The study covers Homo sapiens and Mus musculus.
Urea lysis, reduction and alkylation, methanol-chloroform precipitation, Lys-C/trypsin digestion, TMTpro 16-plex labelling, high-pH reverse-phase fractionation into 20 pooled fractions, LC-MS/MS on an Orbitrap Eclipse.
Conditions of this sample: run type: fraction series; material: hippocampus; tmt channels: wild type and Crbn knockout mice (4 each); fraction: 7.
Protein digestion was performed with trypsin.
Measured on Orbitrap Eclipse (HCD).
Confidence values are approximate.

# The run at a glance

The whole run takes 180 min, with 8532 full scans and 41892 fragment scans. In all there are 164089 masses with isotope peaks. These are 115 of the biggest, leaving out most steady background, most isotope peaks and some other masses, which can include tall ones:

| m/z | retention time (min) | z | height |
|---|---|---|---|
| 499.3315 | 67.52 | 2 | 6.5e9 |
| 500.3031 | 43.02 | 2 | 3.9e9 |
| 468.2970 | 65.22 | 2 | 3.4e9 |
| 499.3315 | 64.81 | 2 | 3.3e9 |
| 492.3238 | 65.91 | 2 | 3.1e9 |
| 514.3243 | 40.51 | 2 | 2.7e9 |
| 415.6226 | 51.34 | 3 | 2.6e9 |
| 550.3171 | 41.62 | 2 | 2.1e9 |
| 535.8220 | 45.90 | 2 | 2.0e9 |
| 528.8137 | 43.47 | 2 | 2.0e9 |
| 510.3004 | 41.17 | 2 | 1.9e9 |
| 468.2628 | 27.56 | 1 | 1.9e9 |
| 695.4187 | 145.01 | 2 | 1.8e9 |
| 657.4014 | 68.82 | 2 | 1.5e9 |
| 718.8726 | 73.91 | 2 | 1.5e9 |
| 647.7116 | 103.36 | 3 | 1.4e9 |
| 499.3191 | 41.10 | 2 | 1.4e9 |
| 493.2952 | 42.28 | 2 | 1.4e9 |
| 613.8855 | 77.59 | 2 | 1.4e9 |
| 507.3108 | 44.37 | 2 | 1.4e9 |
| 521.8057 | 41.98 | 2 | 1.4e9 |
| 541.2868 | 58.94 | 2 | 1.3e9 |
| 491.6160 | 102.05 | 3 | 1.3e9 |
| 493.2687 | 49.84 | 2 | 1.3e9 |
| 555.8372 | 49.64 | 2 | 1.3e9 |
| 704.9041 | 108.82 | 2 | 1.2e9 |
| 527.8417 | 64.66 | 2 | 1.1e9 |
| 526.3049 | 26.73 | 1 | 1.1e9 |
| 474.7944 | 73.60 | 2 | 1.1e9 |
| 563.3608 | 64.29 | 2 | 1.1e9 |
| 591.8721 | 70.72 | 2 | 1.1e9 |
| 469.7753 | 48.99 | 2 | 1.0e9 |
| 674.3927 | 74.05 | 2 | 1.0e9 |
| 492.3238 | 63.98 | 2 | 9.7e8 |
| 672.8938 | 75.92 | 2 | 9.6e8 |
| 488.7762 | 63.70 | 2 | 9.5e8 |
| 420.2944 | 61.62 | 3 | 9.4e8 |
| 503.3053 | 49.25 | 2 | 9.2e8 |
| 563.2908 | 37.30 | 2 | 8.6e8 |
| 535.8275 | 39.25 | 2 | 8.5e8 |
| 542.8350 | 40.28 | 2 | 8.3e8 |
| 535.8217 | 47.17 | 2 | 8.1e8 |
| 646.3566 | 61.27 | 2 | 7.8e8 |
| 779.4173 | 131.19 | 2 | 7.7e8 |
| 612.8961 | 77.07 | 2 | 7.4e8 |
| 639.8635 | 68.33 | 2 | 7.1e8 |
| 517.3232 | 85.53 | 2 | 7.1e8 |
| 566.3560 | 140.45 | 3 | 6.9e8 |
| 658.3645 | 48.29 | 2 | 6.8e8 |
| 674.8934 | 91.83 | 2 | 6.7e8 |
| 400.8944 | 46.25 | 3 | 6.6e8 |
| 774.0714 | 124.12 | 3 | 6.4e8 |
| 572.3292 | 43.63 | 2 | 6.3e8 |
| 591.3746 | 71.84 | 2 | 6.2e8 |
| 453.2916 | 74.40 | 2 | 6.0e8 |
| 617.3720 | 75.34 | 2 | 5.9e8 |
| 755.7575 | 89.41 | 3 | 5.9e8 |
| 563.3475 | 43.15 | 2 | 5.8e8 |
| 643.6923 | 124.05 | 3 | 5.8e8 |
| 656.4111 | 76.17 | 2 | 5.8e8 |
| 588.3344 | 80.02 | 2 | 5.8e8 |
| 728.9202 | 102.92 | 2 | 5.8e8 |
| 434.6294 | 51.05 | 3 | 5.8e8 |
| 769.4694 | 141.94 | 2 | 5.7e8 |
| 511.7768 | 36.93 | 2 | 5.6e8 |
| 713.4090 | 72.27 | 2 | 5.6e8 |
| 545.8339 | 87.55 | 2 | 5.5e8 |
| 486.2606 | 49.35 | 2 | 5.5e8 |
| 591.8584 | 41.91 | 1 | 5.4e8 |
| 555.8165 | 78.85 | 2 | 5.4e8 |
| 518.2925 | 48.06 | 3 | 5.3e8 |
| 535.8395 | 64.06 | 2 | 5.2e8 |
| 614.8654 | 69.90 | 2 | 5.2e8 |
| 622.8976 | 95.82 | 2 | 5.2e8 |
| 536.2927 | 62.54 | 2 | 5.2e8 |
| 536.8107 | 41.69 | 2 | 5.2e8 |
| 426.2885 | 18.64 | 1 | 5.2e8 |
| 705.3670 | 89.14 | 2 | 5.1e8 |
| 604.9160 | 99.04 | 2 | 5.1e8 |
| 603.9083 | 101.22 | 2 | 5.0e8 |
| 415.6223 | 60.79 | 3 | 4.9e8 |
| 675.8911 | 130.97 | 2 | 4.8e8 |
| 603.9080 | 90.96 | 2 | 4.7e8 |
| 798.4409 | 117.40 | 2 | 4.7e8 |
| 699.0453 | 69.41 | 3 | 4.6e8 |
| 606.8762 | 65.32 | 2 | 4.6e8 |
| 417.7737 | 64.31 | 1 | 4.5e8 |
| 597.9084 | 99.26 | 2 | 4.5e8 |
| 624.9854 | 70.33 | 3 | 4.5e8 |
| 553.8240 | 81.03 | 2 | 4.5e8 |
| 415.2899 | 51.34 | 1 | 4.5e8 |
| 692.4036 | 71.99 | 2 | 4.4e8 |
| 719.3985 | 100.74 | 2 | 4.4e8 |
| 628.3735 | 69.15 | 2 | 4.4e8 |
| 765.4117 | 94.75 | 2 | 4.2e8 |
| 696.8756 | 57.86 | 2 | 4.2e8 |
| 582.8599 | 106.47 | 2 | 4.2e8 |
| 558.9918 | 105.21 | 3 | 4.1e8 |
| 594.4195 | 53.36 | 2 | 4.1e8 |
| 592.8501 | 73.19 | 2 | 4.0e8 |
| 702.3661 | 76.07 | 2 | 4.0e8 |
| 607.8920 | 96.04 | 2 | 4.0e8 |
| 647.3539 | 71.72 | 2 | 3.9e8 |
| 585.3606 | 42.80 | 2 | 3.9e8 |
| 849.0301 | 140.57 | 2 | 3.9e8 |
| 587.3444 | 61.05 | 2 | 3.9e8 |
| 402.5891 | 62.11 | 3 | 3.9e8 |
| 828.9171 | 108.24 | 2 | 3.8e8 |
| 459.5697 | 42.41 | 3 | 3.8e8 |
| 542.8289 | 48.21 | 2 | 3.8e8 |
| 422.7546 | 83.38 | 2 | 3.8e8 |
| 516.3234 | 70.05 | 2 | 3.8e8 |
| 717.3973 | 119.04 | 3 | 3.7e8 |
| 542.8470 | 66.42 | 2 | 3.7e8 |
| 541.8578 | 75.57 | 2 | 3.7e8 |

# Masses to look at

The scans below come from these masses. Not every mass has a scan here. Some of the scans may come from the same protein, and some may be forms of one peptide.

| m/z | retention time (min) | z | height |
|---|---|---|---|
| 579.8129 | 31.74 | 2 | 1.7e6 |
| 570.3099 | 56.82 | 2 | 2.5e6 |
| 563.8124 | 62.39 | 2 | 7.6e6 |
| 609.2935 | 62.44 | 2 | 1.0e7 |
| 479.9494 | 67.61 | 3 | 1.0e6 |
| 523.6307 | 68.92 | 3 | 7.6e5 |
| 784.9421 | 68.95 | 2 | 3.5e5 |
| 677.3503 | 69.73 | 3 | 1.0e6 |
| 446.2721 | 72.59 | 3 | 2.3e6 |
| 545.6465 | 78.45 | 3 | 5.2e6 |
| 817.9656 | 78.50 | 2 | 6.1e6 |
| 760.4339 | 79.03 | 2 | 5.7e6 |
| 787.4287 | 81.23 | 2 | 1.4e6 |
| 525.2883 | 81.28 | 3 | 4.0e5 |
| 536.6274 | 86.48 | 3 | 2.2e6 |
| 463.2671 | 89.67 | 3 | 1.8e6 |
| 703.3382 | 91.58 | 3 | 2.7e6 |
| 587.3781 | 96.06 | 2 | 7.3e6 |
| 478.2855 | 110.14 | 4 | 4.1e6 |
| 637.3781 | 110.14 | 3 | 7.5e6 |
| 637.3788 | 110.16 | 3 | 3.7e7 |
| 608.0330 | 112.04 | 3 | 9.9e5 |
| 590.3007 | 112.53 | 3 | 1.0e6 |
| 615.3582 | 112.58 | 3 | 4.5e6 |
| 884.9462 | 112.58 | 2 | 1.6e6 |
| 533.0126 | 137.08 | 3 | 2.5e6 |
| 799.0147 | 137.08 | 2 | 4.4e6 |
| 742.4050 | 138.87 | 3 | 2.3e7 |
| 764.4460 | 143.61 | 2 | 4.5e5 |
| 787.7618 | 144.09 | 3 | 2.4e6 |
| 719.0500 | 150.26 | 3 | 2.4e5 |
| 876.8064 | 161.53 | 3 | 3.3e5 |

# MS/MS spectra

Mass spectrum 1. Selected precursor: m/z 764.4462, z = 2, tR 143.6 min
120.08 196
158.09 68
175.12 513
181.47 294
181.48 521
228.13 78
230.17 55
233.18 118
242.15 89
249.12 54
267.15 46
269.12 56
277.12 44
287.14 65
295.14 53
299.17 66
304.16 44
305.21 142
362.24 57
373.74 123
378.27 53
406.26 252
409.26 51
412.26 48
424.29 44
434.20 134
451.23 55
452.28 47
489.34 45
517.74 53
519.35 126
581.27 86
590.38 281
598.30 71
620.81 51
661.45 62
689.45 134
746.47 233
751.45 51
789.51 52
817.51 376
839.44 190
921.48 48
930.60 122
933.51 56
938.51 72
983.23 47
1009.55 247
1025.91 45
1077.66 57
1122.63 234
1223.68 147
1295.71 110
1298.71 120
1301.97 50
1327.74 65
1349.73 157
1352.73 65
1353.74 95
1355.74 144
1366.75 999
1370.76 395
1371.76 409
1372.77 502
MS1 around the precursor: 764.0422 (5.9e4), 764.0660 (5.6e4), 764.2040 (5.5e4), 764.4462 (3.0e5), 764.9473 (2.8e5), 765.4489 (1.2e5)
Assignments: 175.12 y1; 304.16 y2; 451.23 y3; 598.30 y4; 839.44 y7; 938.51 y8; 1009.55 y9; 1122.63 y10; 406.26 b1; 519.35 b2; 590.38 b3; 689.45 b4; 746.47 b5; 817.51 b6; 930.60 b7; 1077.66 b8; 158.09 y1-NH3; 287.14 y2-NH3; 434.20 y3-NH3; 581.27 y4-NH3; 921.48 y8-NH3; 378.27 a1; 661.45 a4; 789.51 a6; 228.13 int AVG; 242.15 int GAL; 299.17 int AVGA; 120.08 Imm-F; 305.21 whole tag
Top candidate: [TMTpro]-TIAVGALFFER - very strong, 99%
Source protein: Cytochrome b-c1 complex subunit 9 (Uqcr10, Q8R1I1)

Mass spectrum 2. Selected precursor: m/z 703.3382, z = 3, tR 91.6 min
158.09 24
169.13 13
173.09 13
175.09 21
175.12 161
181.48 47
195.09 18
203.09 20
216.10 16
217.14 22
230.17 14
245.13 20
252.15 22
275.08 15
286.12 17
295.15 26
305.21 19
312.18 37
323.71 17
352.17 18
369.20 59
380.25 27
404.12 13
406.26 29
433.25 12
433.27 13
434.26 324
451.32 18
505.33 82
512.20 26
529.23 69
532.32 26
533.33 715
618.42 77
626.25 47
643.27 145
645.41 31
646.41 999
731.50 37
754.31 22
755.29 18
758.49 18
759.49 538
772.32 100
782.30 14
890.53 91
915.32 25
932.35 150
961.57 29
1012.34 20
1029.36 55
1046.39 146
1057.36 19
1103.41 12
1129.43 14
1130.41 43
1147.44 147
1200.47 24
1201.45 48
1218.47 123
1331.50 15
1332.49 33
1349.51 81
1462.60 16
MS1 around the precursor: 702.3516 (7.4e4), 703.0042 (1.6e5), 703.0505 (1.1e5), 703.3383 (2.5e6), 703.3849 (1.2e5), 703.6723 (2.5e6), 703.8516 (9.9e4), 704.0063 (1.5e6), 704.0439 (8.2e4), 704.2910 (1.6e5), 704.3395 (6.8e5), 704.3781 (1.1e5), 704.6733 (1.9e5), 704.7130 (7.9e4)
Assignments: 175.12 y1; 312.18 y2; 369.20 y3; 529.23 y4; 643.27 y5; 772.32 y6; 932.35 y7; 1046.39 y8; 1147.44 y9; 1218.47 y10; 1349.51 y11; 1462.60 y12; 434.26 b1; 533.33 b2; 646.41 b3; 759.49 b4; 890.53 b5; 961.57 b6; 158.09 y1-NH3; 295.15 y2-NH3; 352.17 y3-NH3; 512.20 y4-NH3; 626.25 y5-NH3; 754.31 y6-H2O; 755.29 y6-NH3; 915.32 y7-NH3; 1029.36 y8-NH3; 1129.43 y9-H2O; 1130.41 y9-NH3; 1200.47 y10-H2O; 1201.45 y10-NH3; 1331.50 y11-H2O; 1332.49 y11-NH3; 406.26 a1; 505.33 a2; 618.42 a3; 731.50 a4; 173.09 int AT; 175.09 int MA-CO; 195.09 int GH; 203.09 int MA; 216.10 int TN; 217.14 int IM-CO; 245.13 int IM; 275.08 int NC[Carbamidomethyl]; 404.12 int NC[Carbamidomethyl]E; 305.21 whole tag
Top candidate: [TMTpro]-EVIIMATNC[Carbamidomethyl]ENC[Carbamidomethyl]GHR - very strong, 99%
Source protein: Zinc finger protein ZPR1 (Zpr1, Q62384)

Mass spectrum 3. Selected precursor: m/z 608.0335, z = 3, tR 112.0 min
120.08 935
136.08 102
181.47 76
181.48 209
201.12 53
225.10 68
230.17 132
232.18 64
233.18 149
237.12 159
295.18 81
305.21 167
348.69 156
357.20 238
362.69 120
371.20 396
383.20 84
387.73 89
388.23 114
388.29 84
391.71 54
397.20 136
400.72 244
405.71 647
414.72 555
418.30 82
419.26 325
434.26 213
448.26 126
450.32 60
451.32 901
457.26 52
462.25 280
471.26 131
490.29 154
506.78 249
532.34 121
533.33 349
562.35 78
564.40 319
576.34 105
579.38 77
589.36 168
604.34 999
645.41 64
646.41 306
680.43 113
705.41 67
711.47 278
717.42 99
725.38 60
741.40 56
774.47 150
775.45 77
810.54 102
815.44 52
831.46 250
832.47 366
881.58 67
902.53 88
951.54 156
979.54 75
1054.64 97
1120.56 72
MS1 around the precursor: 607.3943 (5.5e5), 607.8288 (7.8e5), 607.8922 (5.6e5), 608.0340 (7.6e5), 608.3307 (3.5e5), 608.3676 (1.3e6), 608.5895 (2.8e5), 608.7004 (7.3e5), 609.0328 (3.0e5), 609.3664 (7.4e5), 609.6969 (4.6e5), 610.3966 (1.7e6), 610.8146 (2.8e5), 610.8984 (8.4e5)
Assignments: 451.32 y1; 564.40 y2; 711.47 y3; 810.54 y4; 881.58 y5; 419.26 b1; 490.29 b2; 604.34 b3; 741.40 b4; 371.20 b4++; 414.72 b5++; 471.26 b6++; 506.78 b7++; 532.34 y7-H2O++; 362.69 b4-NH3++; 405.71 b5-H2O++; 462.25 b6-H2O++; 576.34 a3; 201.12 int SL; 225.10 int HS; 120.08 Imm-F; 305.21 whole tag
Top candidate: [TMTpro]-NANHSLAVFIK[TMTpro] - very strong, 99%
Source protein: Dedicator of cytokinesis protein 9 (Dock9, Q8BIK4)
Likely interfering peptide: [TMTpro]-EVLQQLETQK[TMTpro], 3+, precursor 608.70. Ions: 533.33 b2; 579.38 y2; 646.41 b3; 680.43 y3; 774.47 b4; 902.53 b5

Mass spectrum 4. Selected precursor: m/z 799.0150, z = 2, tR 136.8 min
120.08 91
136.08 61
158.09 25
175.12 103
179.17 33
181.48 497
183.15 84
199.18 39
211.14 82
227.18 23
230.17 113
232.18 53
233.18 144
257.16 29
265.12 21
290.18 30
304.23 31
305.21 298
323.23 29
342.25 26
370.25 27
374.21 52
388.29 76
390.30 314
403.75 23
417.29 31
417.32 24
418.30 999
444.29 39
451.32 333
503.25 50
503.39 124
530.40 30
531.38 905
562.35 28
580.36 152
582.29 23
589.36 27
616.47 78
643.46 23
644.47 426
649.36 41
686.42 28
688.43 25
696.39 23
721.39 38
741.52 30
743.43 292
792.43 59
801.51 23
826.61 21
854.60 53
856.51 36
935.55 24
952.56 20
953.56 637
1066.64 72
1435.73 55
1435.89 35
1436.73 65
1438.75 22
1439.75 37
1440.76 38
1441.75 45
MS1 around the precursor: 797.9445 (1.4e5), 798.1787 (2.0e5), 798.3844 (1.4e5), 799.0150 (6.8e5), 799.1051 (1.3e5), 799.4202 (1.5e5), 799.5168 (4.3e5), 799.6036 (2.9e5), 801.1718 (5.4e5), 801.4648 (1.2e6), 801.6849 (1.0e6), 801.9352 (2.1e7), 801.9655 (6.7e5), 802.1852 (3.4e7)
Assignments: 451.32 y1; 580.36 y2; 743.43 y3; 856.51 y4; 953.56 y5; 1066.64 y6; 418.30 b1; 531.38 b2; 644.47 b3; 741.52 b4; 854.60 b5; 562.35 y2-H2O; 935.55 y5-H2O; 390.30 a1; 503.39 a2; 616.47 a3; 826.61 a5; 183.15 int IP-CO; 199.18 int II-CO; 211.14 int IP; 227.18 int II; 374.21 int PIY; 503.25 int PIYE; 136.08 Imm-Y; 305.21 whole tag
Top candidate: [TMTpro]-LIIPIYEK[TMTpro] - very strong, 99%
Source protein: Dedicator of cytokinesis protein 9 (Dock9, Q8BIK4) (or a close relative)

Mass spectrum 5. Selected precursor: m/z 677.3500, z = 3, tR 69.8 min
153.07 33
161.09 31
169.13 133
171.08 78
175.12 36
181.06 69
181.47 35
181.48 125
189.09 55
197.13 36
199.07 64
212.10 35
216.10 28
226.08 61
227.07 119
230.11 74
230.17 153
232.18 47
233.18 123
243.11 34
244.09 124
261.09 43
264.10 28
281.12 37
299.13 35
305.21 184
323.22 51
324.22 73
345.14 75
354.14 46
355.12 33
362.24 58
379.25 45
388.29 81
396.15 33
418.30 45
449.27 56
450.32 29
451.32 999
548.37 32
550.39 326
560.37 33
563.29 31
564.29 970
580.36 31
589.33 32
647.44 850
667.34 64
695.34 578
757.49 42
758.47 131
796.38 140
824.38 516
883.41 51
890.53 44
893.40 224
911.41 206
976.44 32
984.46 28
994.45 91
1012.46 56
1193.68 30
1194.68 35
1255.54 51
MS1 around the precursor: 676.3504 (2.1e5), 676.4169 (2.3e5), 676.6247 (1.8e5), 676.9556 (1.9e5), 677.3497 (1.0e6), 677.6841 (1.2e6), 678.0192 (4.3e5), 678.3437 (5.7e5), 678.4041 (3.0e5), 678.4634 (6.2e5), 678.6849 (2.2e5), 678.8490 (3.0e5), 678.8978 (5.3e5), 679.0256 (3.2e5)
Assignments: 451.32 y1; 550.39 y2; 647.44 y3; 324.22 y3++; 890.53 y5; 362.24 b1; 449.27 b2; 564.29 b3; 695.34 b4; 824.38 b5; 911.41 b6; 1012.46 b7; 1255.54 b9; 757.49 y4-H2O; 758.47 y4-NH3; 893.40 b6-H2O; 994.45 b7-H2O; 667.34 a4; 796.38 a5; 883.41 a6; 984.46 a7; 161.09 int ST-CO; 169.13 int PV-CO; 171.08 int ST-H2O; 189.09 int ST; 197.13 int PV; 212.10 int TQ-H2O; 216.10 int QD-CO; 230.11 int TQ; 244.09 int QD; 261.09 int ME; 345.14 int TQD; 305.21 whole tag
Top candidate: [TMTpro]-GSDMESTQDQPVK[TMTpro] - very strong, 99%
Source protein: Glycylpeptide N-tetradecanoyltransferase 1 (Nmt1, O70310)

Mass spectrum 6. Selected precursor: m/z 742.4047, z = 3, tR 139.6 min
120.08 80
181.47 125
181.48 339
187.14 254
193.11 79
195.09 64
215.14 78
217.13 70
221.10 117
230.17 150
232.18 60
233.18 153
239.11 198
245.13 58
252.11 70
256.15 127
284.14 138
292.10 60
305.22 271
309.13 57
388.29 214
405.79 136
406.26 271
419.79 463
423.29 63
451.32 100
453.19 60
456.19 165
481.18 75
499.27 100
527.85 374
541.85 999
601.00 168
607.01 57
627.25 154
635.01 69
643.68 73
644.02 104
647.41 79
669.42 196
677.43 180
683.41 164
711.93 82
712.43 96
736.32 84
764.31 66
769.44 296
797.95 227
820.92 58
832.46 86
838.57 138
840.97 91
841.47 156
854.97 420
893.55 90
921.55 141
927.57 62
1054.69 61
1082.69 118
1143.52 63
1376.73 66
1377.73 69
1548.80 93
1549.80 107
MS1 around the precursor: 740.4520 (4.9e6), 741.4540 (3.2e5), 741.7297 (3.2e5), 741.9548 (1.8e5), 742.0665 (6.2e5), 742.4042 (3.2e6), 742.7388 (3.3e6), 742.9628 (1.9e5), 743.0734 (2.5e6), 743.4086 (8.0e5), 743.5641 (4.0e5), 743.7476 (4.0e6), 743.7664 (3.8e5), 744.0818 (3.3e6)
Assignments: 1143.52 y10; 406.26 b1; 838.57 b2; 419.79 b2++; 1082.69 b4; 541.85 b4++; 683.41 b6++; 711.93 b7++; 769.44 b8++; 797.95 b9++; 854.97 b10++; 499.27 y4-H2O; 1054.69 a4; 309.13 int GNH; 456.19 int PWGD; 627.25 int PWGDGN; 677.43 int K[TMTpro]PF; 120.08 Imm-F; 305.22 whole tag; 712.43 b7++ isotope
Top candidate: [TMTpro]-TK[TMTpro]PFPWGDGNHTLF - very strong, 99%
Source protein: Cytochrome c oxidase subunit 6A1, mitochondrial (Cox6a1, P43024)

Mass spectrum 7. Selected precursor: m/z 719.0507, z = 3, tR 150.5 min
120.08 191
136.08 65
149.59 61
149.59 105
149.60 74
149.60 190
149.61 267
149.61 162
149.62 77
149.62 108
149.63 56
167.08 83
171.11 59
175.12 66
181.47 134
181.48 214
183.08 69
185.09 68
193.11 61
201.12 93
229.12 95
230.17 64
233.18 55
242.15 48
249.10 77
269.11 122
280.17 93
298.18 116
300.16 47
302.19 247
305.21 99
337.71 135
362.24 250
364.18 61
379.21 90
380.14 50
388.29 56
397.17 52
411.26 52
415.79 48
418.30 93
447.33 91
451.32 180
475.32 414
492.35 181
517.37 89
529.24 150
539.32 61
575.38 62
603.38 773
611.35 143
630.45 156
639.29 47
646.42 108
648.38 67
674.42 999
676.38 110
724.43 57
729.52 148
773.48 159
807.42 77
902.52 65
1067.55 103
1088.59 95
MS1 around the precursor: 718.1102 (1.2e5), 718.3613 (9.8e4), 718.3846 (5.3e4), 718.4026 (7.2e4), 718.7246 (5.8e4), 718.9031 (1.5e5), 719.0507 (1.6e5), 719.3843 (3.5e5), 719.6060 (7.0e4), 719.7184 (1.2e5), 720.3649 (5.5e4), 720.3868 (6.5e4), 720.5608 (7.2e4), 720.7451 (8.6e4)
Assignments: 529.24 y4; 1067.55 y9; 362.24 b1; 475.32 b2; 603.38 b3; 674.42 b4; 773.48 b5; 902.52 b6; 1088.59 b8; 639.29 y5-H2O; 447.33 a2; 575.38 a3; 646.42 a4; 280.17 int PSL-H2O; 298.18 int PSL; 300.16 int AVE; 379.21 int LQH; 397.17 int QHM; 411.26 int PSLL; 539.32 int PSLLQ; 676.38 int PSLLQH; 305.21 whole tag
Top candidate: [TMTpro]-GLQAVEADPSLLQHMLE - very strong, 99%
Source protein: Death domain-containing protein CRADD (Cradd, O88843)

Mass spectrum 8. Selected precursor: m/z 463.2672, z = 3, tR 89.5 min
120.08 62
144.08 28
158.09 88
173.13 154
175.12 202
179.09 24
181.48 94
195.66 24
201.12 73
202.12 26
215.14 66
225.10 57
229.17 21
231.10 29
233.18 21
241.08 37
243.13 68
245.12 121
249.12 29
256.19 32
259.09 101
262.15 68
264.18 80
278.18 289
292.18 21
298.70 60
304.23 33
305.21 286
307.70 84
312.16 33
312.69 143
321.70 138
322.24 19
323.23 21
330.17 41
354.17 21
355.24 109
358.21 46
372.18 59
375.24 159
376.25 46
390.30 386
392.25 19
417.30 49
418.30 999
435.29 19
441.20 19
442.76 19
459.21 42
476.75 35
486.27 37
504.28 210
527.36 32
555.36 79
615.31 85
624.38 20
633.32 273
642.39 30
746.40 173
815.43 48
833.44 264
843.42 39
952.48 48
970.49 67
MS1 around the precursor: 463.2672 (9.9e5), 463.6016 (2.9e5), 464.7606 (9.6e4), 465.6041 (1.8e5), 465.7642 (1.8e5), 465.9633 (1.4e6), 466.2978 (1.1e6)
Assignments: 175.12 y1; 262.15 y2; 375.24 y3; 504.28 y4; 633.32 y5; 746.40 y6; 833.44 y7; 970.49 y8; 418.30 b1; 555.36 b2; 278.18 b2++; 642.39 b3; 321.70 b3++; 442.76 b5++; 158.09 y1-NH3; 245.12 y2-NH3; 358.21 y3-NH3; 486.27 y4-H2O; 615.31 y5-H2O; 815.43 y7-H2O; 952.48 y8-H2O; 476.75 y8-H2O++; 624.38 b3-H2O; 312.69 b3-H2O++; 390.30 a1; 527.36 a2; 173.13 int SL-CO; 201.12 int SL; 215.14 int LE-CO; 225.10 int HS; 231.10 int EE-CO; 241.08 int EE-H2O; 243.13 int LE; 259.09 int EE; 312.16 int SLE-H2O; 330.17 int SLE; 354.17 int LEE-H2O; 372.18 int LEE; 459.21 int SLEE; 305.21 whole tag
Top candidate: [TMTpro]-IHSLEELSR - very strong, 99%
Source protein: UDP-N-acetylglucosamine transferase subunit ALG14 (Alg14, Q9D081)

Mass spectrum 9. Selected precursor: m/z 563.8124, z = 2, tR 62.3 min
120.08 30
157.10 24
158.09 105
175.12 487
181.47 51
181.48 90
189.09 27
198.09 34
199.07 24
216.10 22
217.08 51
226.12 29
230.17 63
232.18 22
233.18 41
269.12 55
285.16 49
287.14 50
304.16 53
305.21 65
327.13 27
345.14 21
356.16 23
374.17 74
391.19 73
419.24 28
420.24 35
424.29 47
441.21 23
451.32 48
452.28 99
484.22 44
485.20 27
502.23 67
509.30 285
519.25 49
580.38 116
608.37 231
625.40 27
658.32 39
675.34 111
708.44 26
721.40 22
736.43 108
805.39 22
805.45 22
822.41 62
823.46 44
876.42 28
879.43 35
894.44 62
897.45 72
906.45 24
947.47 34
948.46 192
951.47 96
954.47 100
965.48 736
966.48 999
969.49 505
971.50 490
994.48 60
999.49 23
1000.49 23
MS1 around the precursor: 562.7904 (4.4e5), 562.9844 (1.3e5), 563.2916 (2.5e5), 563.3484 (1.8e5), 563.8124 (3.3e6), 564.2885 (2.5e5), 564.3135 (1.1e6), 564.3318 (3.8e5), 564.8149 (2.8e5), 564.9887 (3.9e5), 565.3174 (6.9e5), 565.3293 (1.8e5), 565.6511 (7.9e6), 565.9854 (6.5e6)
Assignments: 175.12 y1; 304.16 y2; 391.19 y3; 519.25 y4; 675.34 y6; 452.28 b1; 509.30 b2; 608.37 b3; 736.43 b4; 823.46 b5; 158.09 y1-NH3; 287.14 y2-NH3; 374.17 y3-NH3; 502.23 y4-NH3; 658.32 y6-NH3; 805.45 b5-H2O; 424.29 a1; 580.38 a3; 708.44 a4; 285.16 int GVQ; 327.13 int QSE-H2O; 345.14 int QSE; 120.08 Imm-F; 305.21 whole tag
Top candidate: [TMTpro]-FGVQSER - very strong, 99%
Source protein: Src substrate cortactin (Cttn, Q60598)

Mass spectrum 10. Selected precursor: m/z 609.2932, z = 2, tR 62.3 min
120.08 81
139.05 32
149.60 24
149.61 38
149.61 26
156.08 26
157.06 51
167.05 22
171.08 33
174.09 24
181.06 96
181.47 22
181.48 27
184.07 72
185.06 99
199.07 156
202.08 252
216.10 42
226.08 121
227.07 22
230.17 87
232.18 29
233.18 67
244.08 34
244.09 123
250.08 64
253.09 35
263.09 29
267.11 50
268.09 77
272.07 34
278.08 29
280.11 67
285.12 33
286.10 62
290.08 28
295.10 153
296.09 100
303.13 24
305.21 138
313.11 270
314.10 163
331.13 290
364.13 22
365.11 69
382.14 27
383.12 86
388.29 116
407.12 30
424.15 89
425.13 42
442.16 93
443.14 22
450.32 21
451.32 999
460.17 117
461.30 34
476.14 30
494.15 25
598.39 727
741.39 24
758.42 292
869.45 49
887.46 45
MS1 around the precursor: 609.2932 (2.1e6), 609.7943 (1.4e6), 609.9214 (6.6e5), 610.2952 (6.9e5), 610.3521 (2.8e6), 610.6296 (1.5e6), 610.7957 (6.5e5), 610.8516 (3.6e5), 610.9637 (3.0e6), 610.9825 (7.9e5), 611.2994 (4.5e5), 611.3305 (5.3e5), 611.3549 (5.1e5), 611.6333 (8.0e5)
Assignments: 451.32 y1; 598.39 y2; 758.42 y3; 887.46 y4; 331.13 b3; 460.17 b4; 741.39 y3-NH3; 869.45 y4-H2O; 199.07 b2-H2O; 313.11 b3-H2O; 314.10 b3-NH3; 442.16 b4-H2O; 443.14 b4-NH3; 303.13 a3; 174.09 int SN-CO; 184.07 int SN-H2O; 202.08 int SN; 216.10 int NE-CO; 226.08 int NE-H2O; 244.09 int NE; 272.07 int EC[Carbamidomethyl]-H2O; 290.08 int EC[Carbamidomethyl]; 120.08 Imm-F; 305.21 whole tag
Top candidate: [Acetyl]-SSNEC[Carbamidomethyl]FK[TMTpro] - strong, 95%
Source protein: CCHC-type zinc finger nucleic acid binding protein (Cnbp, P53996)

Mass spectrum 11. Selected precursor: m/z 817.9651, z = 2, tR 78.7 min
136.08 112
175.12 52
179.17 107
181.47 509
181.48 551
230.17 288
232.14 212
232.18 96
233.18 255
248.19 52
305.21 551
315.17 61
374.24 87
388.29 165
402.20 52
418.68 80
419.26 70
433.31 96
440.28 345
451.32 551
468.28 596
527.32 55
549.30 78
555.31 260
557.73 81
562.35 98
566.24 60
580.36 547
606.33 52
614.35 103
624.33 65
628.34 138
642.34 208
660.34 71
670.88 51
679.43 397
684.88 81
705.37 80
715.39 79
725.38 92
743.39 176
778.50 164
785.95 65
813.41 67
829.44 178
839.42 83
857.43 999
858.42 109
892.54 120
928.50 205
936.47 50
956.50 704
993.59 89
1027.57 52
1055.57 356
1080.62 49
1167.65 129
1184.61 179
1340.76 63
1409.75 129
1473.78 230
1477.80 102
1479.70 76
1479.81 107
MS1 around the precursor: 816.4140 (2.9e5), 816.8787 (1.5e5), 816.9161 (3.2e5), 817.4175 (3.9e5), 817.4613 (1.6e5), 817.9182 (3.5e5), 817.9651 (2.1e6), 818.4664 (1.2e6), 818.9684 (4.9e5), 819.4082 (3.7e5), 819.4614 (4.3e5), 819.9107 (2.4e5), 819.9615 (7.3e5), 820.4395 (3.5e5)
Assignments: 451.32 y1; 580.36 y2; 679.43 y3; 778.50 y4; 892.54 y5; 993.59 y6; 1080.62 y7; 1167.65 y8; 468.28 b1; 555.31 b2; 642.34 b3; 743.39 b4; 857.43 b5; 956.50 b6; 1055.57 b7; 1184.61 b8; 433.31 y1-H2O; 562.35 y2-H2O; 624.33 b3-H2O; 725.38 b4-H2O; 839.42 b5-H2O; 440.28 a1; 527.32 a2; 614.35 a3; 715.39 a4; 829.44 a5; 928.50 a6; 1027.57 a7; 315.17 int TNV; 402.20 int STNV; 136.08 Imm-Y; 305.21 whole tag
Top candidate: [TMTpro]-YSSTNVVEK[TMTpro] - very strong, 99%
Source protein: B-cell receptor-associated protein 29 (Bcap29, Q61334)

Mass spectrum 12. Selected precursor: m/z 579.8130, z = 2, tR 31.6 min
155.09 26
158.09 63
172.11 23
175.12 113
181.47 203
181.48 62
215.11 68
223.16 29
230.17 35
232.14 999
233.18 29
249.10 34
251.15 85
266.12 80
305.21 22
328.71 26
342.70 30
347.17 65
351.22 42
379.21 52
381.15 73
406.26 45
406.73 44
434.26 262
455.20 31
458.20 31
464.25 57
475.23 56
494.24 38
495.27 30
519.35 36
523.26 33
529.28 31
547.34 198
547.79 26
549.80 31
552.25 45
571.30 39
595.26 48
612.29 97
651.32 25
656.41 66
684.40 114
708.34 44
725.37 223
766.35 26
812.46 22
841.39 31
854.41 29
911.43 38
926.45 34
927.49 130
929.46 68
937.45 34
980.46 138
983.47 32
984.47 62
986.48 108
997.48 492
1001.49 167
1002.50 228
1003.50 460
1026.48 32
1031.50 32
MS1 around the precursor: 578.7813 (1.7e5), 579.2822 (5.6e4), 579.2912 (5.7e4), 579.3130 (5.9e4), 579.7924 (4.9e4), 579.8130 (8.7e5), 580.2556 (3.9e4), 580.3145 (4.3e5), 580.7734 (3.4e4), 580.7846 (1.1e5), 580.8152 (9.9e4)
Assignments: 175.12 y1; 232.14 y2; 347.17 y3; 475.23 y4; 612.29 y5; 725.37 y6; 434.26 b1; 547.34 b2; 684.40 b3; 812.46 b4; 406.73 b4++; 927.49 b5; 464.25 b5++; 158.09 y1-NH3; 215.11 y2-NH3; 458.20 y4-NH3; 595.26 y5-NH3; 708.34 y6-NH3; 406.26 a1; 519.35 a2; 656.41 a3; 571.30 prec-NH3++; 223.16 int LH-CO; 251.15 int LH; 266.12 int HQ; 379.21 int LHQ; 381.15 int HQD; 494.24 int LHQD; 305.21 whole tag
Top candidate: [TMTpro]-ELHQDGR - very strong, 99%
Source protein: Lysosomal alpha-glucosidase (Gaa, P70699)

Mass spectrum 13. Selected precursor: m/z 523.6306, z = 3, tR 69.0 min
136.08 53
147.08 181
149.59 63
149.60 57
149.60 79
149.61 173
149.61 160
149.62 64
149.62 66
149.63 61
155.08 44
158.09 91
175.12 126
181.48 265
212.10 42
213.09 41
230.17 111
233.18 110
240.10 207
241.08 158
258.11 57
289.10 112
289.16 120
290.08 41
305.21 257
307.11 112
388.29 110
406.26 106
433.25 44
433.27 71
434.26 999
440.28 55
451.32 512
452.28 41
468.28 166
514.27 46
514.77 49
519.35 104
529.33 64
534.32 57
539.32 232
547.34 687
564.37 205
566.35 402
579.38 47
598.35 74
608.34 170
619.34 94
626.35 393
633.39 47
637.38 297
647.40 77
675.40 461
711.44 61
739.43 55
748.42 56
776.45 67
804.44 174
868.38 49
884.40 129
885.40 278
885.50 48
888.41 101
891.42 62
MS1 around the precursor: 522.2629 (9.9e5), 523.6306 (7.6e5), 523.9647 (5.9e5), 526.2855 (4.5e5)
Assignments: 451.32 y1; 566.35 y2; 637.38 y3; 434.26 b1; 547.34 b2; 675.40 b3; 804.44 b4; 748.42 y4-NH3; 529.33 b2-H2O; 406.26 a1; 519.35 a2; 647.40 a3; 776.45 a4; 240.10 int QE-H2O; 258.11 int QE; 305.21 whole tag
Top candidate: [TMTpro]-ELQEQADK[TMTpro] - very strong, 99%
Source protein: Deubiquitinating protein VCPIP1 (Vcpip1, Q8CDG3)

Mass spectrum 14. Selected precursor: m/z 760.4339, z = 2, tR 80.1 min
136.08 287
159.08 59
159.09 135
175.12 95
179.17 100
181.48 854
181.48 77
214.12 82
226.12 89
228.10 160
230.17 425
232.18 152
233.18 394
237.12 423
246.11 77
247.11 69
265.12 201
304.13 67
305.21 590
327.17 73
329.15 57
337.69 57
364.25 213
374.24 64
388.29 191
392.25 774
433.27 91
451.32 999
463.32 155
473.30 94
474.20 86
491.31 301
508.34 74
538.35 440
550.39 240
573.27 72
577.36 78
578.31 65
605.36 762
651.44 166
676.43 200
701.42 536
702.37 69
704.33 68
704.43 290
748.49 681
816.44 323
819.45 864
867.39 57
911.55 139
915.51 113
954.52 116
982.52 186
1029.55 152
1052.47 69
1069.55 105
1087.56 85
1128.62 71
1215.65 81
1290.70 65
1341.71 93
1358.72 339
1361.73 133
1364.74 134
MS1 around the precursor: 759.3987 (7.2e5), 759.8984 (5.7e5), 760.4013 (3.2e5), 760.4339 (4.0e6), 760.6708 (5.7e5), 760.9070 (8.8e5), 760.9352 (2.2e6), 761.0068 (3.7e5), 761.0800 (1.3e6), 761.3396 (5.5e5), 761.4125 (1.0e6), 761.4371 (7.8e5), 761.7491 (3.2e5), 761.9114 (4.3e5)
Assignments: 451.32 y1; 538.35 y2; 701.42 y3; 816.44 y4; 915.51 y5; 1029.55 y6; 1128.62 y7; 392.25 b1; 491.31 b2; 605.36 b3; 704.43 b4; 819.45 b5; 982.52 b6; 1069.55 b7; 473.30 b2-H2O; 364.25 a1; 463.32 a2; 577.36 a3; 676.43 a4; 954.52 a6; 214.12 int VN; 329.15 int NVD; 136.08 Imm-Y; 305.21 whole tag
Top candidate: [TMTpro]-SVNVDYSK[TMTpro] - very strong, 99%
Source protein: Cytochrome c oxidase subunit NDUFA4 (Ndufa4, Q62425)

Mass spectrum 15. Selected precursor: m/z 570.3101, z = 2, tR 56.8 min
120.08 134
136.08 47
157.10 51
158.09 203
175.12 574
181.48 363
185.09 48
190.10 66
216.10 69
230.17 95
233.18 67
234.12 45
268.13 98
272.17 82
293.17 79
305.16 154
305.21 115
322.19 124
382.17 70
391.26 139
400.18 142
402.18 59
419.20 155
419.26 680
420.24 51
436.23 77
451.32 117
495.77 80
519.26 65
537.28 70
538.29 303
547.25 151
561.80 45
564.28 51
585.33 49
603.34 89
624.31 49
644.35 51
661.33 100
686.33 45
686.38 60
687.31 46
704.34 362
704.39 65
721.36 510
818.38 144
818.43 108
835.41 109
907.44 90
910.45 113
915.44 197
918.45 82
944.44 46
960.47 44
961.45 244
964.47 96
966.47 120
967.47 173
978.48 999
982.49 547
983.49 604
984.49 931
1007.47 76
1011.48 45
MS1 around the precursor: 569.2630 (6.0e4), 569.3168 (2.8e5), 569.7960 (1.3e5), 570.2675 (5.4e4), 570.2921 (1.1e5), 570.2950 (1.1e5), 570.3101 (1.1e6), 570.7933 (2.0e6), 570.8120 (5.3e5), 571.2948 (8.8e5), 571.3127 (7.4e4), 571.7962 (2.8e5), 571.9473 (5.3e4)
Assignments: 175.12 y1; 322.19 y2; 436.23 y3; 537.28 y4; 624.31 y5; 721.36 y6; 419.26 b1; 603.34 b3; 704.39 b4; 818.43 b5; 158.09 y1-NH3; 305.16 y2-NH3; 419.20 y3-NH3; 704.34 y6-NH3; 585.33 b3-H2O; 686.38 b4-H2O; 391.26 a1; 561.80 prec-NH3++; 400.18 int PSTN; 547.25 int PSTNF; 120.08 Imm-F; 305.21 whole tag
Top candidate: [TMTpro]-NPSTNFR - very strong, 99%
Source protein: Spermidine synthase (Srm, Q64674)

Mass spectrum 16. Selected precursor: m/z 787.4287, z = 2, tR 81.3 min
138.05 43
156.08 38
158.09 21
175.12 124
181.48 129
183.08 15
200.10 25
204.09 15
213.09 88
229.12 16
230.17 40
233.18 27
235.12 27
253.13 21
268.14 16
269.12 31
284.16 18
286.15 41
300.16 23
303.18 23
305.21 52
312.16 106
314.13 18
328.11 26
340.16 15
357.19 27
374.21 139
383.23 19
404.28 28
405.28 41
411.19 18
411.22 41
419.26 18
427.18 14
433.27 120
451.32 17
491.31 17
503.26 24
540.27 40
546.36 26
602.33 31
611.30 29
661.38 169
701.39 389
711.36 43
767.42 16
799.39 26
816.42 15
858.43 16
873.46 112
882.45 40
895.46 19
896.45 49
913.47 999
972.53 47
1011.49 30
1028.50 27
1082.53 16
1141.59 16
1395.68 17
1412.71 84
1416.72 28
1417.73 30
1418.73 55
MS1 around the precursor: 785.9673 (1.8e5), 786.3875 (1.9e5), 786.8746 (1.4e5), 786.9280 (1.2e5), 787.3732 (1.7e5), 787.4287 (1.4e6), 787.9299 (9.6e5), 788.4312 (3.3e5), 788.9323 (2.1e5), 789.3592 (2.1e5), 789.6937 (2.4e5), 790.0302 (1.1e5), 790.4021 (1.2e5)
Assignments: 175.12 y1; 303.18 y2; 374.21 y3; 503.26 y4; 602.33 y5; 701.39 y6; 816.42 y7; 913.47 y8; 1028.50 y9; 1141.59 y10; 433.27 b1; 546.36 b2; 661.38 b3; 873.46 b5; 972.53 b6; 158.09 y1-NH3; 286.15 y2-NH3; 357.19 y3-NH3; 799.39 y7-NH3; 895.46 y8-H2O; 896.45 y8-NH3; 405.28 a1; 200.10 int AQ; 213.09 int DP; 229.12 int ID; 300.16 int VEA; 312.16 int PDV; 328.11 int DPD; 411.22 int PDVV; 427.18 int DPDV; 540.27 int PDVVE; 611.30 int PDVVEA; 305.21 whole tag
Top candidate: [TMTpro]-QIDPDVVEAQR - very strong, 99%
Source protein: Deubiquitinating protein VCPIP1 (Vcpip1, Q8CDG3)

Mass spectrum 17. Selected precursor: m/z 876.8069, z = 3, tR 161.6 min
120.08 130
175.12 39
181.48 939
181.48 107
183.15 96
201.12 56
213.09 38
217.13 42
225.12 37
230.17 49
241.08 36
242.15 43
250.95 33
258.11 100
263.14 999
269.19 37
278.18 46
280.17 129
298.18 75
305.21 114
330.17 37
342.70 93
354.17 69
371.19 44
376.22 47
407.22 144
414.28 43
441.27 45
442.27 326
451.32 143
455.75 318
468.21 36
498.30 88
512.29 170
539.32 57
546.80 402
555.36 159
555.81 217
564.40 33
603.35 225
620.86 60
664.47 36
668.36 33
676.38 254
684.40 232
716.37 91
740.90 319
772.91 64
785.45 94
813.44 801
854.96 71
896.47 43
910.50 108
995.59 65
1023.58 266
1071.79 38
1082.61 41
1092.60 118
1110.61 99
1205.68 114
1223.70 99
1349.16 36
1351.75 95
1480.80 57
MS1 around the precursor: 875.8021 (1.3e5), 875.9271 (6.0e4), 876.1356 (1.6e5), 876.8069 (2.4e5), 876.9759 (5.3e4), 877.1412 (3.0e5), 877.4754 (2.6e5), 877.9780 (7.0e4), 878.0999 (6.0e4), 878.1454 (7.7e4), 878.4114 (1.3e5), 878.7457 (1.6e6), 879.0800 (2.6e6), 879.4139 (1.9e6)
Assignments: 263.14 y2; 376.22 y3; 442.27 b1; 555.36 b2; 278.18 b2++; 684.40 b3; 342.70 b3++; 813.44 b4; 407.22 b4++; 910.50 b5; 455.75 b5++; 1023.58 b6; 512.29 b6++; 1110.61 b7; 555.81 b7++; 1223.70 b8; 1351.75 b9; 676.38 b9++; 1480.80 b10; 740.90 b10++; 854.96 b12++; 1092.60 b7-H2O; 546.80 b7-H2O++; 1205.68 b8-H2O; 603.35 b8-H2O++; 896.47 b13-H2O++; 414.28 a1; 785.45 a4; 995.59 a6; 1082.61 a7; 201.12 int LS; 242.15 int LQ; 258.11 int QE; 280.17 int PLS-H2O; 298.18 int PLS; 330.17 int LDT; 371.19 int LQE; 539.32 int PLSLQ; 668.36 int PLSLQE; 120.08 Imm-F; 305.21 whole tag
Top candidate: [TMTpro]-HLEEPLSLQELDTSSGVLLPF - very strong, 99%
Source protein: Coronin-1A (Coro1a, O89053)

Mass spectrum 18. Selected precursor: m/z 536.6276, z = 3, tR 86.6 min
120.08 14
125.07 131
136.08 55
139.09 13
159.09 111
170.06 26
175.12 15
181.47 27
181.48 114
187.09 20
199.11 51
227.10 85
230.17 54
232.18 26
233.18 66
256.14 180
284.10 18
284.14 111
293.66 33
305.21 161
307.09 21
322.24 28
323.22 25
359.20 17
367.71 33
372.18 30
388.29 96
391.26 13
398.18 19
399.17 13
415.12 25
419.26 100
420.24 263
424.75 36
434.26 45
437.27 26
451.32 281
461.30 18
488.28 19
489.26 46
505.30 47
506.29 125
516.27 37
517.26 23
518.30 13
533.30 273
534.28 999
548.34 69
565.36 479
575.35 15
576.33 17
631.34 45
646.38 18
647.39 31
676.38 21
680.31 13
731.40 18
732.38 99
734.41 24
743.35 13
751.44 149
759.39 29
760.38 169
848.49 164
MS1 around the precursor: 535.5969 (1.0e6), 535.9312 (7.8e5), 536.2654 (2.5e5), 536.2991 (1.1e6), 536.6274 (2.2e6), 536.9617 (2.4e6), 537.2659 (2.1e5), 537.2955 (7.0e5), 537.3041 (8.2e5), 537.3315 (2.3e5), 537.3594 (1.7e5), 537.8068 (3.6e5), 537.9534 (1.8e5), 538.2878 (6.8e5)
Assignments: 451.32 y1; 565.36 y2; 751.44 y3; 848.49 y4; 424.75 y4++; 419.26 b1; 534.28 b2; 631.34 b3; 760.38 b4; 548.34 y2-NH3; 734.41 y3-NH3; 367.71 y3-NH3++; 516.27 b2-H2O; 517.26 b2-NH3; 743.35 b4-NH3; 391.26 a1; 506.29 a2; 732.38 a4; 199.11 int PE-CO; 227.10 int PE; 256.14 int PW-CO; 284.14 int PW; 398.18 int PWN; 159.09 Imm-W; 305.21 whole tag
Top candidate: [TMTpro]-NN[Deamidated]PEPWNK[TMTpro] - weak, 55% or [TMTpro]-N[Deamidated]NPEPWNK[TMTpro] - weak, 45%
Same sequence; the site is what is uncertain.
Source protein: Cytochrome c oxidase subunit NDUFA4 (Ndufa4, Q62425)

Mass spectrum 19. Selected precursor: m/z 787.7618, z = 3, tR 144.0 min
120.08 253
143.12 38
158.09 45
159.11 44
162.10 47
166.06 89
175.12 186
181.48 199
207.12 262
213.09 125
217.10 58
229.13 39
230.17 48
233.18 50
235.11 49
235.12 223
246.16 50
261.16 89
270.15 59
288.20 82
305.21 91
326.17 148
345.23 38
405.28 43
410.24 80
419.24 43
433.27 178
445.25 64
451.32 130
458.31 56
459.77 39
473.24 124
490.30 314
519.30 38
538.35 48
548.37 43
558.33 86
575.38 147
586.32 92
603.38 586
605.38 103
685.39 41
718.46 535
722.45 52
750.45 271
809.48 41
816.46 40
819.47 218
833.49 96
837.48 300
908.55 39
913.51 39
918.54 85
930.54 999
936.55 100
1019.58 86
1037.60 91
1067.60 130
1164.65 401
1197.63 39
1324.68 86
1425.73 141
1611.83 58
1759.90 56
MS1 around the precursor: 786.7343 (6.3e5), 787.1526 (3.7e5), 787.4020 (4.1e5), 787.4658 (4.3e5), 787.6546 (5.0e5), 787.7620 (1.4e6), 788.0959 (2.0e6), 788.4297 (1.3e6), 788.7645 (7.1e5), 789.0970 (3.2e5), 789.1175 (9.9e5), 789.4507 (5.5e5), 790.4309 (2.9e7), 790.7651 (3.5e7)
Assignments: 175.12 y1; 246.16 y2; 345.23 y3; 458.31 y4; 605.38 y5; 718.46 y6; 833.49 y7; 930.54 y8; 1067.60 y9; 1164.65 y10; 1324.68 y11; 1425.73 y12; 1611.83 y14; 433.27 b1; 490.30 b2; 603.38 b3; 750.45 b4; 837.48 b5; 936.55 b6; 1037.60 b7; 1197.63 b8; 158.09 y1-NH3; 229.13 y2-NH3; 816.46 y7-NH3; 913.51 y8-NH3; 819.47 b5-H2O; 918.54 b6-H2O; 1019.58 b7-H2O; 405.28 a1; 575.38 a3; 722.45 a4; 809.48 a5; 908.55 a6; 207.12 int PH-CO; 213.09 int PD; 217.10 int FS-H2O; 235.11 int FS; 235.12 int PH; 261.16 int IF; 326.17 int PDI; 473.24 int PDIF; 586.32 int PDIFL; 685.39 int PDIFLV; 120.08 Imm-F; 305.21 whole tag
Top candidate: [TMTpro]-QGIFSVTC[Carbamidomethyl]PHPDIFLVAR - very strong, 99%
Source protein: Dedicator of cytokinesis protein 9 (Dock9, Q8BIK4)

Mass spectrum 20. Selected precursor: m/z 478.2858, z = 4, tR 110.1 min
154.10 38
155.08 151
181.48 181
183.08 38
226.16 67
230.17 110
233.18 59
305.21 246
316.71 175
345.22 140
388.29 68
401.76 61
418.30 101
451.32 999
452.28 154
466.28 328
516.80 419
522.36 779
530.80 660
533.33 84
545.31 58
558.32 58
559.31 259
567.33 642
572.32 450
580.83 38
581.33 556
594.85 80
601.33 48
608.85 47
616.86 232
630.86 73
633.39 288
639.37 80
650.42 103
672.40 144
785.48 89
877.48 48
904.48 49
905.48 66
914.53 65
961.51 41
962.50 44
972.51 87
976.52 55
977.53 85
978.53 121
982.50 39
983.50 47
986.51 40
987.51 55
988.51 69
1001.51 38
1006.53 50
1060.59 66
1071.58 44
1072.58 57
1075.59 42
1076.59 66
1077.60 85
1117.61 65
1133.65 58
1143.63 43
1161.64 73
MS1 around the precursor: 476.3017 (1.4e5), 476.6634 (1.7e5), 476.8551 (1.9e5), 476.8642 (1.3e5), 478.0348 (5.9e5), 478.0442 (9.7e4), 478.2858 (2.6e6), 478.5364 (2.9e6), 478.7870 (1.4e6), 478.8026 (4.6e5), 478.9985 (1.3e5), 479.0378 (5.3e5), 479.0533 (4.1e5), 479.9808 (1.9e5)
Assignments: 451.32 y1; 226.16 y1++; 522.36 y2; 650.42 y3; 418.30 b1; 533.33 b2; 345.22 b3++; 401.76 b4++; 466.28 b5++; 1060.59 b6; 530.80 b6++; 1161.64 b7; 581.33 b7++; 630.86 b8++; 633.39 y3-NH3; 672.40 b3-NH3; 785.48 b4-NH3; 914.53 b5-NH3; 1143.63 b7-H2O; 572.32 b7-H2O++; 1133.65 a7; 305.21 whole tag
Top candidate: [TMTpro]-LDRLEETVQAK[TMTpro] - very strong, 99%
Source protein: Coronin-1A (Coro1a, O89053)

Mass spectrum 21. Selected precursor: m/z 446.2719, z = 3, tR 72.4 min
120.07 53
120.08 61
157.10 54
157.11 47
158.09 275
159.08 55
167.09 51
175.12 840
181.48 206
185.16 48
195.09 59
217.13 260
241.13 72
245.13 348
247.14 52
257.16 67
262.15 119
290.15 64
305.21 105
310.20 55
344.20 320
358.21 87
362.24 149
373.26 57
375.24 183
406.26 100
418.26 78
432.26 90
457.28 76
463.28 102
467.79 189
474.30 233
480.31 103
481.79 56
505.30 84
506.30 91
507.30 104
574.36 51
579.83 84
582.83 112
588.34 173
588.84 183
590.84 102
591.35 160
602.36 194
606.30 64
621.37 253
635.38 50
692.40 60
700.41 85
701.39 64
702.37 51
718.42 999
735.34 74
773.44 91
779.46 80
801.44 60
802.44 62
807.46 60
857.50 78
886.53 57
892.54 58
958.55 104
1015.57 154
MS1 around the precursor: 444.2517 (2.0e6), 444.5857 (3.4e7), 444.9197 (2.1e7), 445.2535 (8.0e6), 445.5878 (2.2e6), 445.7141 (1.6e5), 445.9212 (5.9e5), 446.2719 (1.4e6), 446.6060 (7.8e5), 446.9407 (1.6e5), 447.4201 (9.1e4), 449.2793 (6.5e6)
Assignments: 175.12 y1; 262.15 y2; 375.24 y3; 474.30 y4; 621.37 y5; 718.42 y6; 362.24 b1; 463.28 b2; 310.20 b3++; 432.26 b5++; 481.79 b6++; 157.11 y1-H2O; 158.09 y1-NH3; 245.13 y2-NH3; 358.21 y3-NH3; 457.28 y4-NH3; 700.41 y6-H2O; 701.39 y6-NH3; 857.50 y7-NH3; 958.55 y8-NH3; 602.36 b3-NH3; 247.14 int FV; 344.20 int PFV; 120.08 Imm-F; 305.21 whole tag
Top candidate: [TMTpro]-GTRPFVISR - very strong, 99%
Source protein: Lysosomal alpha-glucosidase (Gaa, P70699)

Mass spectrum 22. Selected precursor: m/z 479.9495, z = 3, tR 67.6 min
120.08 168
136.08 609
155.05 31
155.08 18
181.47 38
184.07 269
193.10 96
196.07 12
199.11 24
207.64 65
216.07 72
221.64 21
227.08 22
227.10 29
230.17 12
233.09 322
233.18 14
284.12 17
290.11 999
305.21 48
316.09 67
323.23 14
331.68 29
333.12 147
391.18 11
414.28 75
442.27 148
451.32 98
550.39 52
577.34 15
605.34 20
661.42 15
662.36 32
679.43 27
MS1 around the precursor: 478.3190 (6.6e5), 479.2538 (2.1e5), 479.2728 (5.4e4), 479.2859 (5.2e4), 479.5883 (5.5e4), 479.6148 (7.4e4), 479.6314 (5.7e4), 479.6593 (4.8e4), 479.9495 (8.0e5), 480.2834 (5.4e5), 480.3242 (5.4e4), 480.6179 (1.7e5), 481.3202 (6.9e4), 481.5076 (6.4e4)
Assignments: 451.32 y1; 550.39 y2; 679.43 y3; 442.27 b1; 221.64 b1++; 605.34 b2; 662.36 b3; 331.68 b3++; 661.42 y3-H2O; 414.28 a1; 577.34 a2; 284.12 int GPE; 136.08 Imm-Y; 305.21 whole tag
Top candidate: [TMTpro]-HYGPEVK[TMTpro] - very strong, 99%
Source protein: Dedicator of cytokinesis protein 9 (Dock9, Q8BIK4)

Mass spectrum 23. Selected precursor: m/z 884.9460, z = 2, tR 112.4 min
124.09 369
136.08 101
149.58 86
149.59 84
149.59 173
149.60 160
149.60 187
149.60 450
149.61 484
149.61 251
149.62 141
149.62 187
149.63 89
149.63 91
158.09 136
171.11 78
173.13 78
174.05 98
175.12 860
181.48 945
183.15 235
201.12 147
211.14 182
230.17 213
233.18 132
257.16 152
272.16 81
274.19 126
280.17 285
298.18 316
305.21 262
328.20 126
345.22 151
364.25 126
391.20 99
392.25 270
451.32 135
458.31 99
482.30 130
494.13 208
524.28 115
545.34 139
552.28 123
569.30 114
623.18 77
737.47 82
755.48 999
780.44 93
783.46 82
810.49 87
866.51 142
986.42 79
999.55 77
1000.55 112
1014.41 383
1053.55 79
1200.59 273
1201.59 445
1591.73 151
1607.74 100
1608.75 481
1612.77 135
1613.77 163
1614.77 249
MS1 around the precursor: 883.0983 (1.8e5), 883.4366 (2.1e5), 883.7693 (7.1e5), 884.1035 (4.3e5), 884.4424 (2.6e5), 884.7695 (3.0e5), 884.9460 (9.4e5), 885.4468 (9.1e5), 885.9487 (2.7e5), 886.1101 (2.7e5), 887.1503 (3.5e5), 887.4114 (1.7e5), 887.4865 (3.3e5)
Assignments: 175.12 y1; 274.19 y2; 345.22 y3; 458.31 y4; 545.34 y5; 755.48 y7; 999.55 y9; 392.25 b1; 552.28 b2; 1014.41 b5; 158.09 y1-NH3; 257.16 y2-NH3; 328.20 y3-NH3; 737.47 y7-H2O; 866.51 y8-H2O; 1200.59 y10-NH3; 364.25 a1; 524.28 a2; 986.42 a5; 272.16 int SIA; 280.17 int PLS-H2O; 298.18 int PLS; 482.30 int PLSIA; 494.13 int C[Carbamidomethyl]W[Dioxidation]D; 623.18 int C[Carbamidomethyl]W[Dioxidation]DE; 305.21 whole tag
Top candidate: [TMTpro]-SC[Carbamidomethyl]W[Dioxidation]DEPLSIAVR - strong, 90%
Source protein: Acyl-coenzyme A thioesterase 1 (Acot1, O55137) (or a close relative)

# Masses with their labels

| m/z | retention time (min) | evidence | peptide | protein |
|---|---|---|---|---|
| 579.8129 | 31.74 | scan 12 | [TMTpro]-ELHQDGR | Gaa |
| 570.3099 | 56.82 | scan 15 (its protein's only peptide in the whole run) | [TMTpro]-NPSTNFR | Srm (rests on one peptide) |
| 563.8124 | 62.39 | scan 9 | [TMTpro]-FGVQSER | Cttn |
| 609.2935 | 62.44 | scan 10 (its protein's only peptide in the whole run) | [Acetyl]-SSNEC[Carbamidomethyl]FK[TMTpro] | Cnbp (rests on one peptide) |
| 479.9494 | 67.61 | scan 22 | [TMTpro]-HYGPEVK[TMTpro] | Dock9 |
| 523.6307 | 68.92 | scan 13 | [TMTpro]-ELQEQADK[TMTpro] | Vcpip1 |
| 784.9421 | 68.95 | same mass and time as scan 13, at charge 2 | [TMTpro]-ELQEQADK[TMTpro] | Vcpip1 |
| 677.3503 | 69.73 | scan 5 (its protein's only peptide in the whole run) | [TMTpro]-GSDMESTQDQPVK[TMTpro] | Nmt1 (rests on one peptide) |
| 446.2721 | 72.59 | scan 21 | [TMTpro]-GTRPFVISR | Gaa |
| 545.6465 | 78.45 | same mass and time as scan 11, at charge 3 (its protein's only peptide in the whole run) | [TMTpro]-YSSTNVVEK[TMTpro] | Bcap29 (rests on one peptide) |
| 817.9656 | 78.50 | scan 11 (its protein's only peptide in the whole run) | [TMTpro]-YSSTNVVEK[TMTpro] | Bcap29 (rests on one peptide) |
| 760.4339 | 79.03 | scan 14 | [TMTpro]-SVNVDYSK[TMTpro] | Ndufa4 |
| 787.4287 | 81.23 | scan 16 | [TMTpro]-QIDPDVVEAQR | Vcpip1 |
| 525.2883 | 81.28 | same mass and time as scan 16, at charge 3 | [TMTpro]-QIDPDVVEAQR | Vcpip1 |
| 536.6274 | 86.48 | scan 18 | [TMTpro]-NN[Deamidated]PEPWNK[TMTpro] (site uncertain) | Ndufa4 |
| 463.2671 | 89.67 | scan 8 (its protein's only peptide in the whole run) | [TMTpro]-IHSLEELSR | Alg14 (rests on one peptide) |
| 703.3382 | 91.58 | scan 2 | [TMTpro]-EVIIMATNC[Carbamidomethyl]ENC[Carbamidomethyl]GHR | Zpr1 |
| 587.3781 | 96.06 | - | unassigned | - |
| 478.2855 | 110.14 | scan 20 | [TMTpro]-LDRLEETVQAK[TMTpro] | Coro1a |
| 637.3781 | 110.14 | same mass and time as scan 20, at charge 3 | [TMTpro]-LDRLEETVQAK[TMTpro] | Coro1a |
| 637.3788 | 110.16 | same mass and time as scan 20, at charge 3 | [TMTpro]-LDRLEETVQAK[TMTpro] | Coro1a |
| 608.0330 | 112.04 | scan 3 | [TMTpro]-NANHSLAVFIK[TMTpro] | Dock9 |
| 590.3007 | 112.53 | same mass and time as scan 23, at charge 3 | [TMTpro]-SC[Carbamidomethyl]W[Dioxidation]DEPLSIAVR | Acot1 (or a close relative) |
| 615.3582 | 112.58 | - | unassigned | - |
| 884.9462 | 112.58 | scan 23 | [TMTpro]-SC[Carbamidomethyl]W[Dioxidation]DEPLSIAVR | Acot1 (or a close relative) |
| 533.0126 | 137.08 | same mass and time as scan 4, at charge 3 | [TMTpro]-LIIPIYEK[TMTpro] | Dock9 (or a close relative) |
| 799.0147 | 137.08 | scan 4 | [TMTpro]-LIIPIYEK[TMTpro] | Dock9 (or a close relative) |
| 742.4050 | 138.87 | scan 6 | [TMTpro]-TK[TMTpro]PFPWGDGNHTLF | Cox6a1 |
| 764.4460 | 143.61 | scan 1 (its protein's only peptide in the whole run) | [TMTpro]-TIAVGALFFER | Uqcr10 (rests on one peptide) |
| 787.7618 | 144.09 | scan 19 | [TMTpro]-QGIFSVTC[Carbamidomethyl]PHPDIFLVAR | Dock9 |
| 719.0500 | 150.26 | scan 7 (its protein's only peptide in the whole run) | [TMTpro]-GLQAVEADPSLLQHMLE | Cradd (rests on one peptide) |
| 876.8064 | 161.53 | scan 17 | [TMTpro]-HLEEPLSLQELDTSSGVLLPF | Coro1a |

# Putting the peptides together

- Scans 3, 4, 19 and 22: 4 peptides of Dedicator of cytokinesis protein 9 (Dock9, Q8BIK4). These scans cover residues 470-487, 805-811, 1030-1040 and 1726-1733 of its 2055 residues. 1 of the peptides could also come from a close relative.
- Scans 12 and 21: 2 peptides of Lysosomal alpha-glucosidase (Gaa, P70699). These scans cover residues 430-436 and 592-600 of its 953 residues.
- Scans 13 and 16: 2 peptides of Deubiquitinating protein VCPIP1 (Vcpip1, Q8CDG3). These scans cover residues 883-890 and 1095-1105 of its 1220 residues.
- Scans 14 and 18: 2 peptides of Cytochrome c oxidase subunit NDUFA4 (Ndufa4, Q62425). These scans cover residues 49-56 and 67-74 of its 82 residues.
- Scans 17 and 20: 2 peptides of Coronin-1A (Coro1a, O89053). These scans cover residues 254-274 and 451-461 of its 461 residues.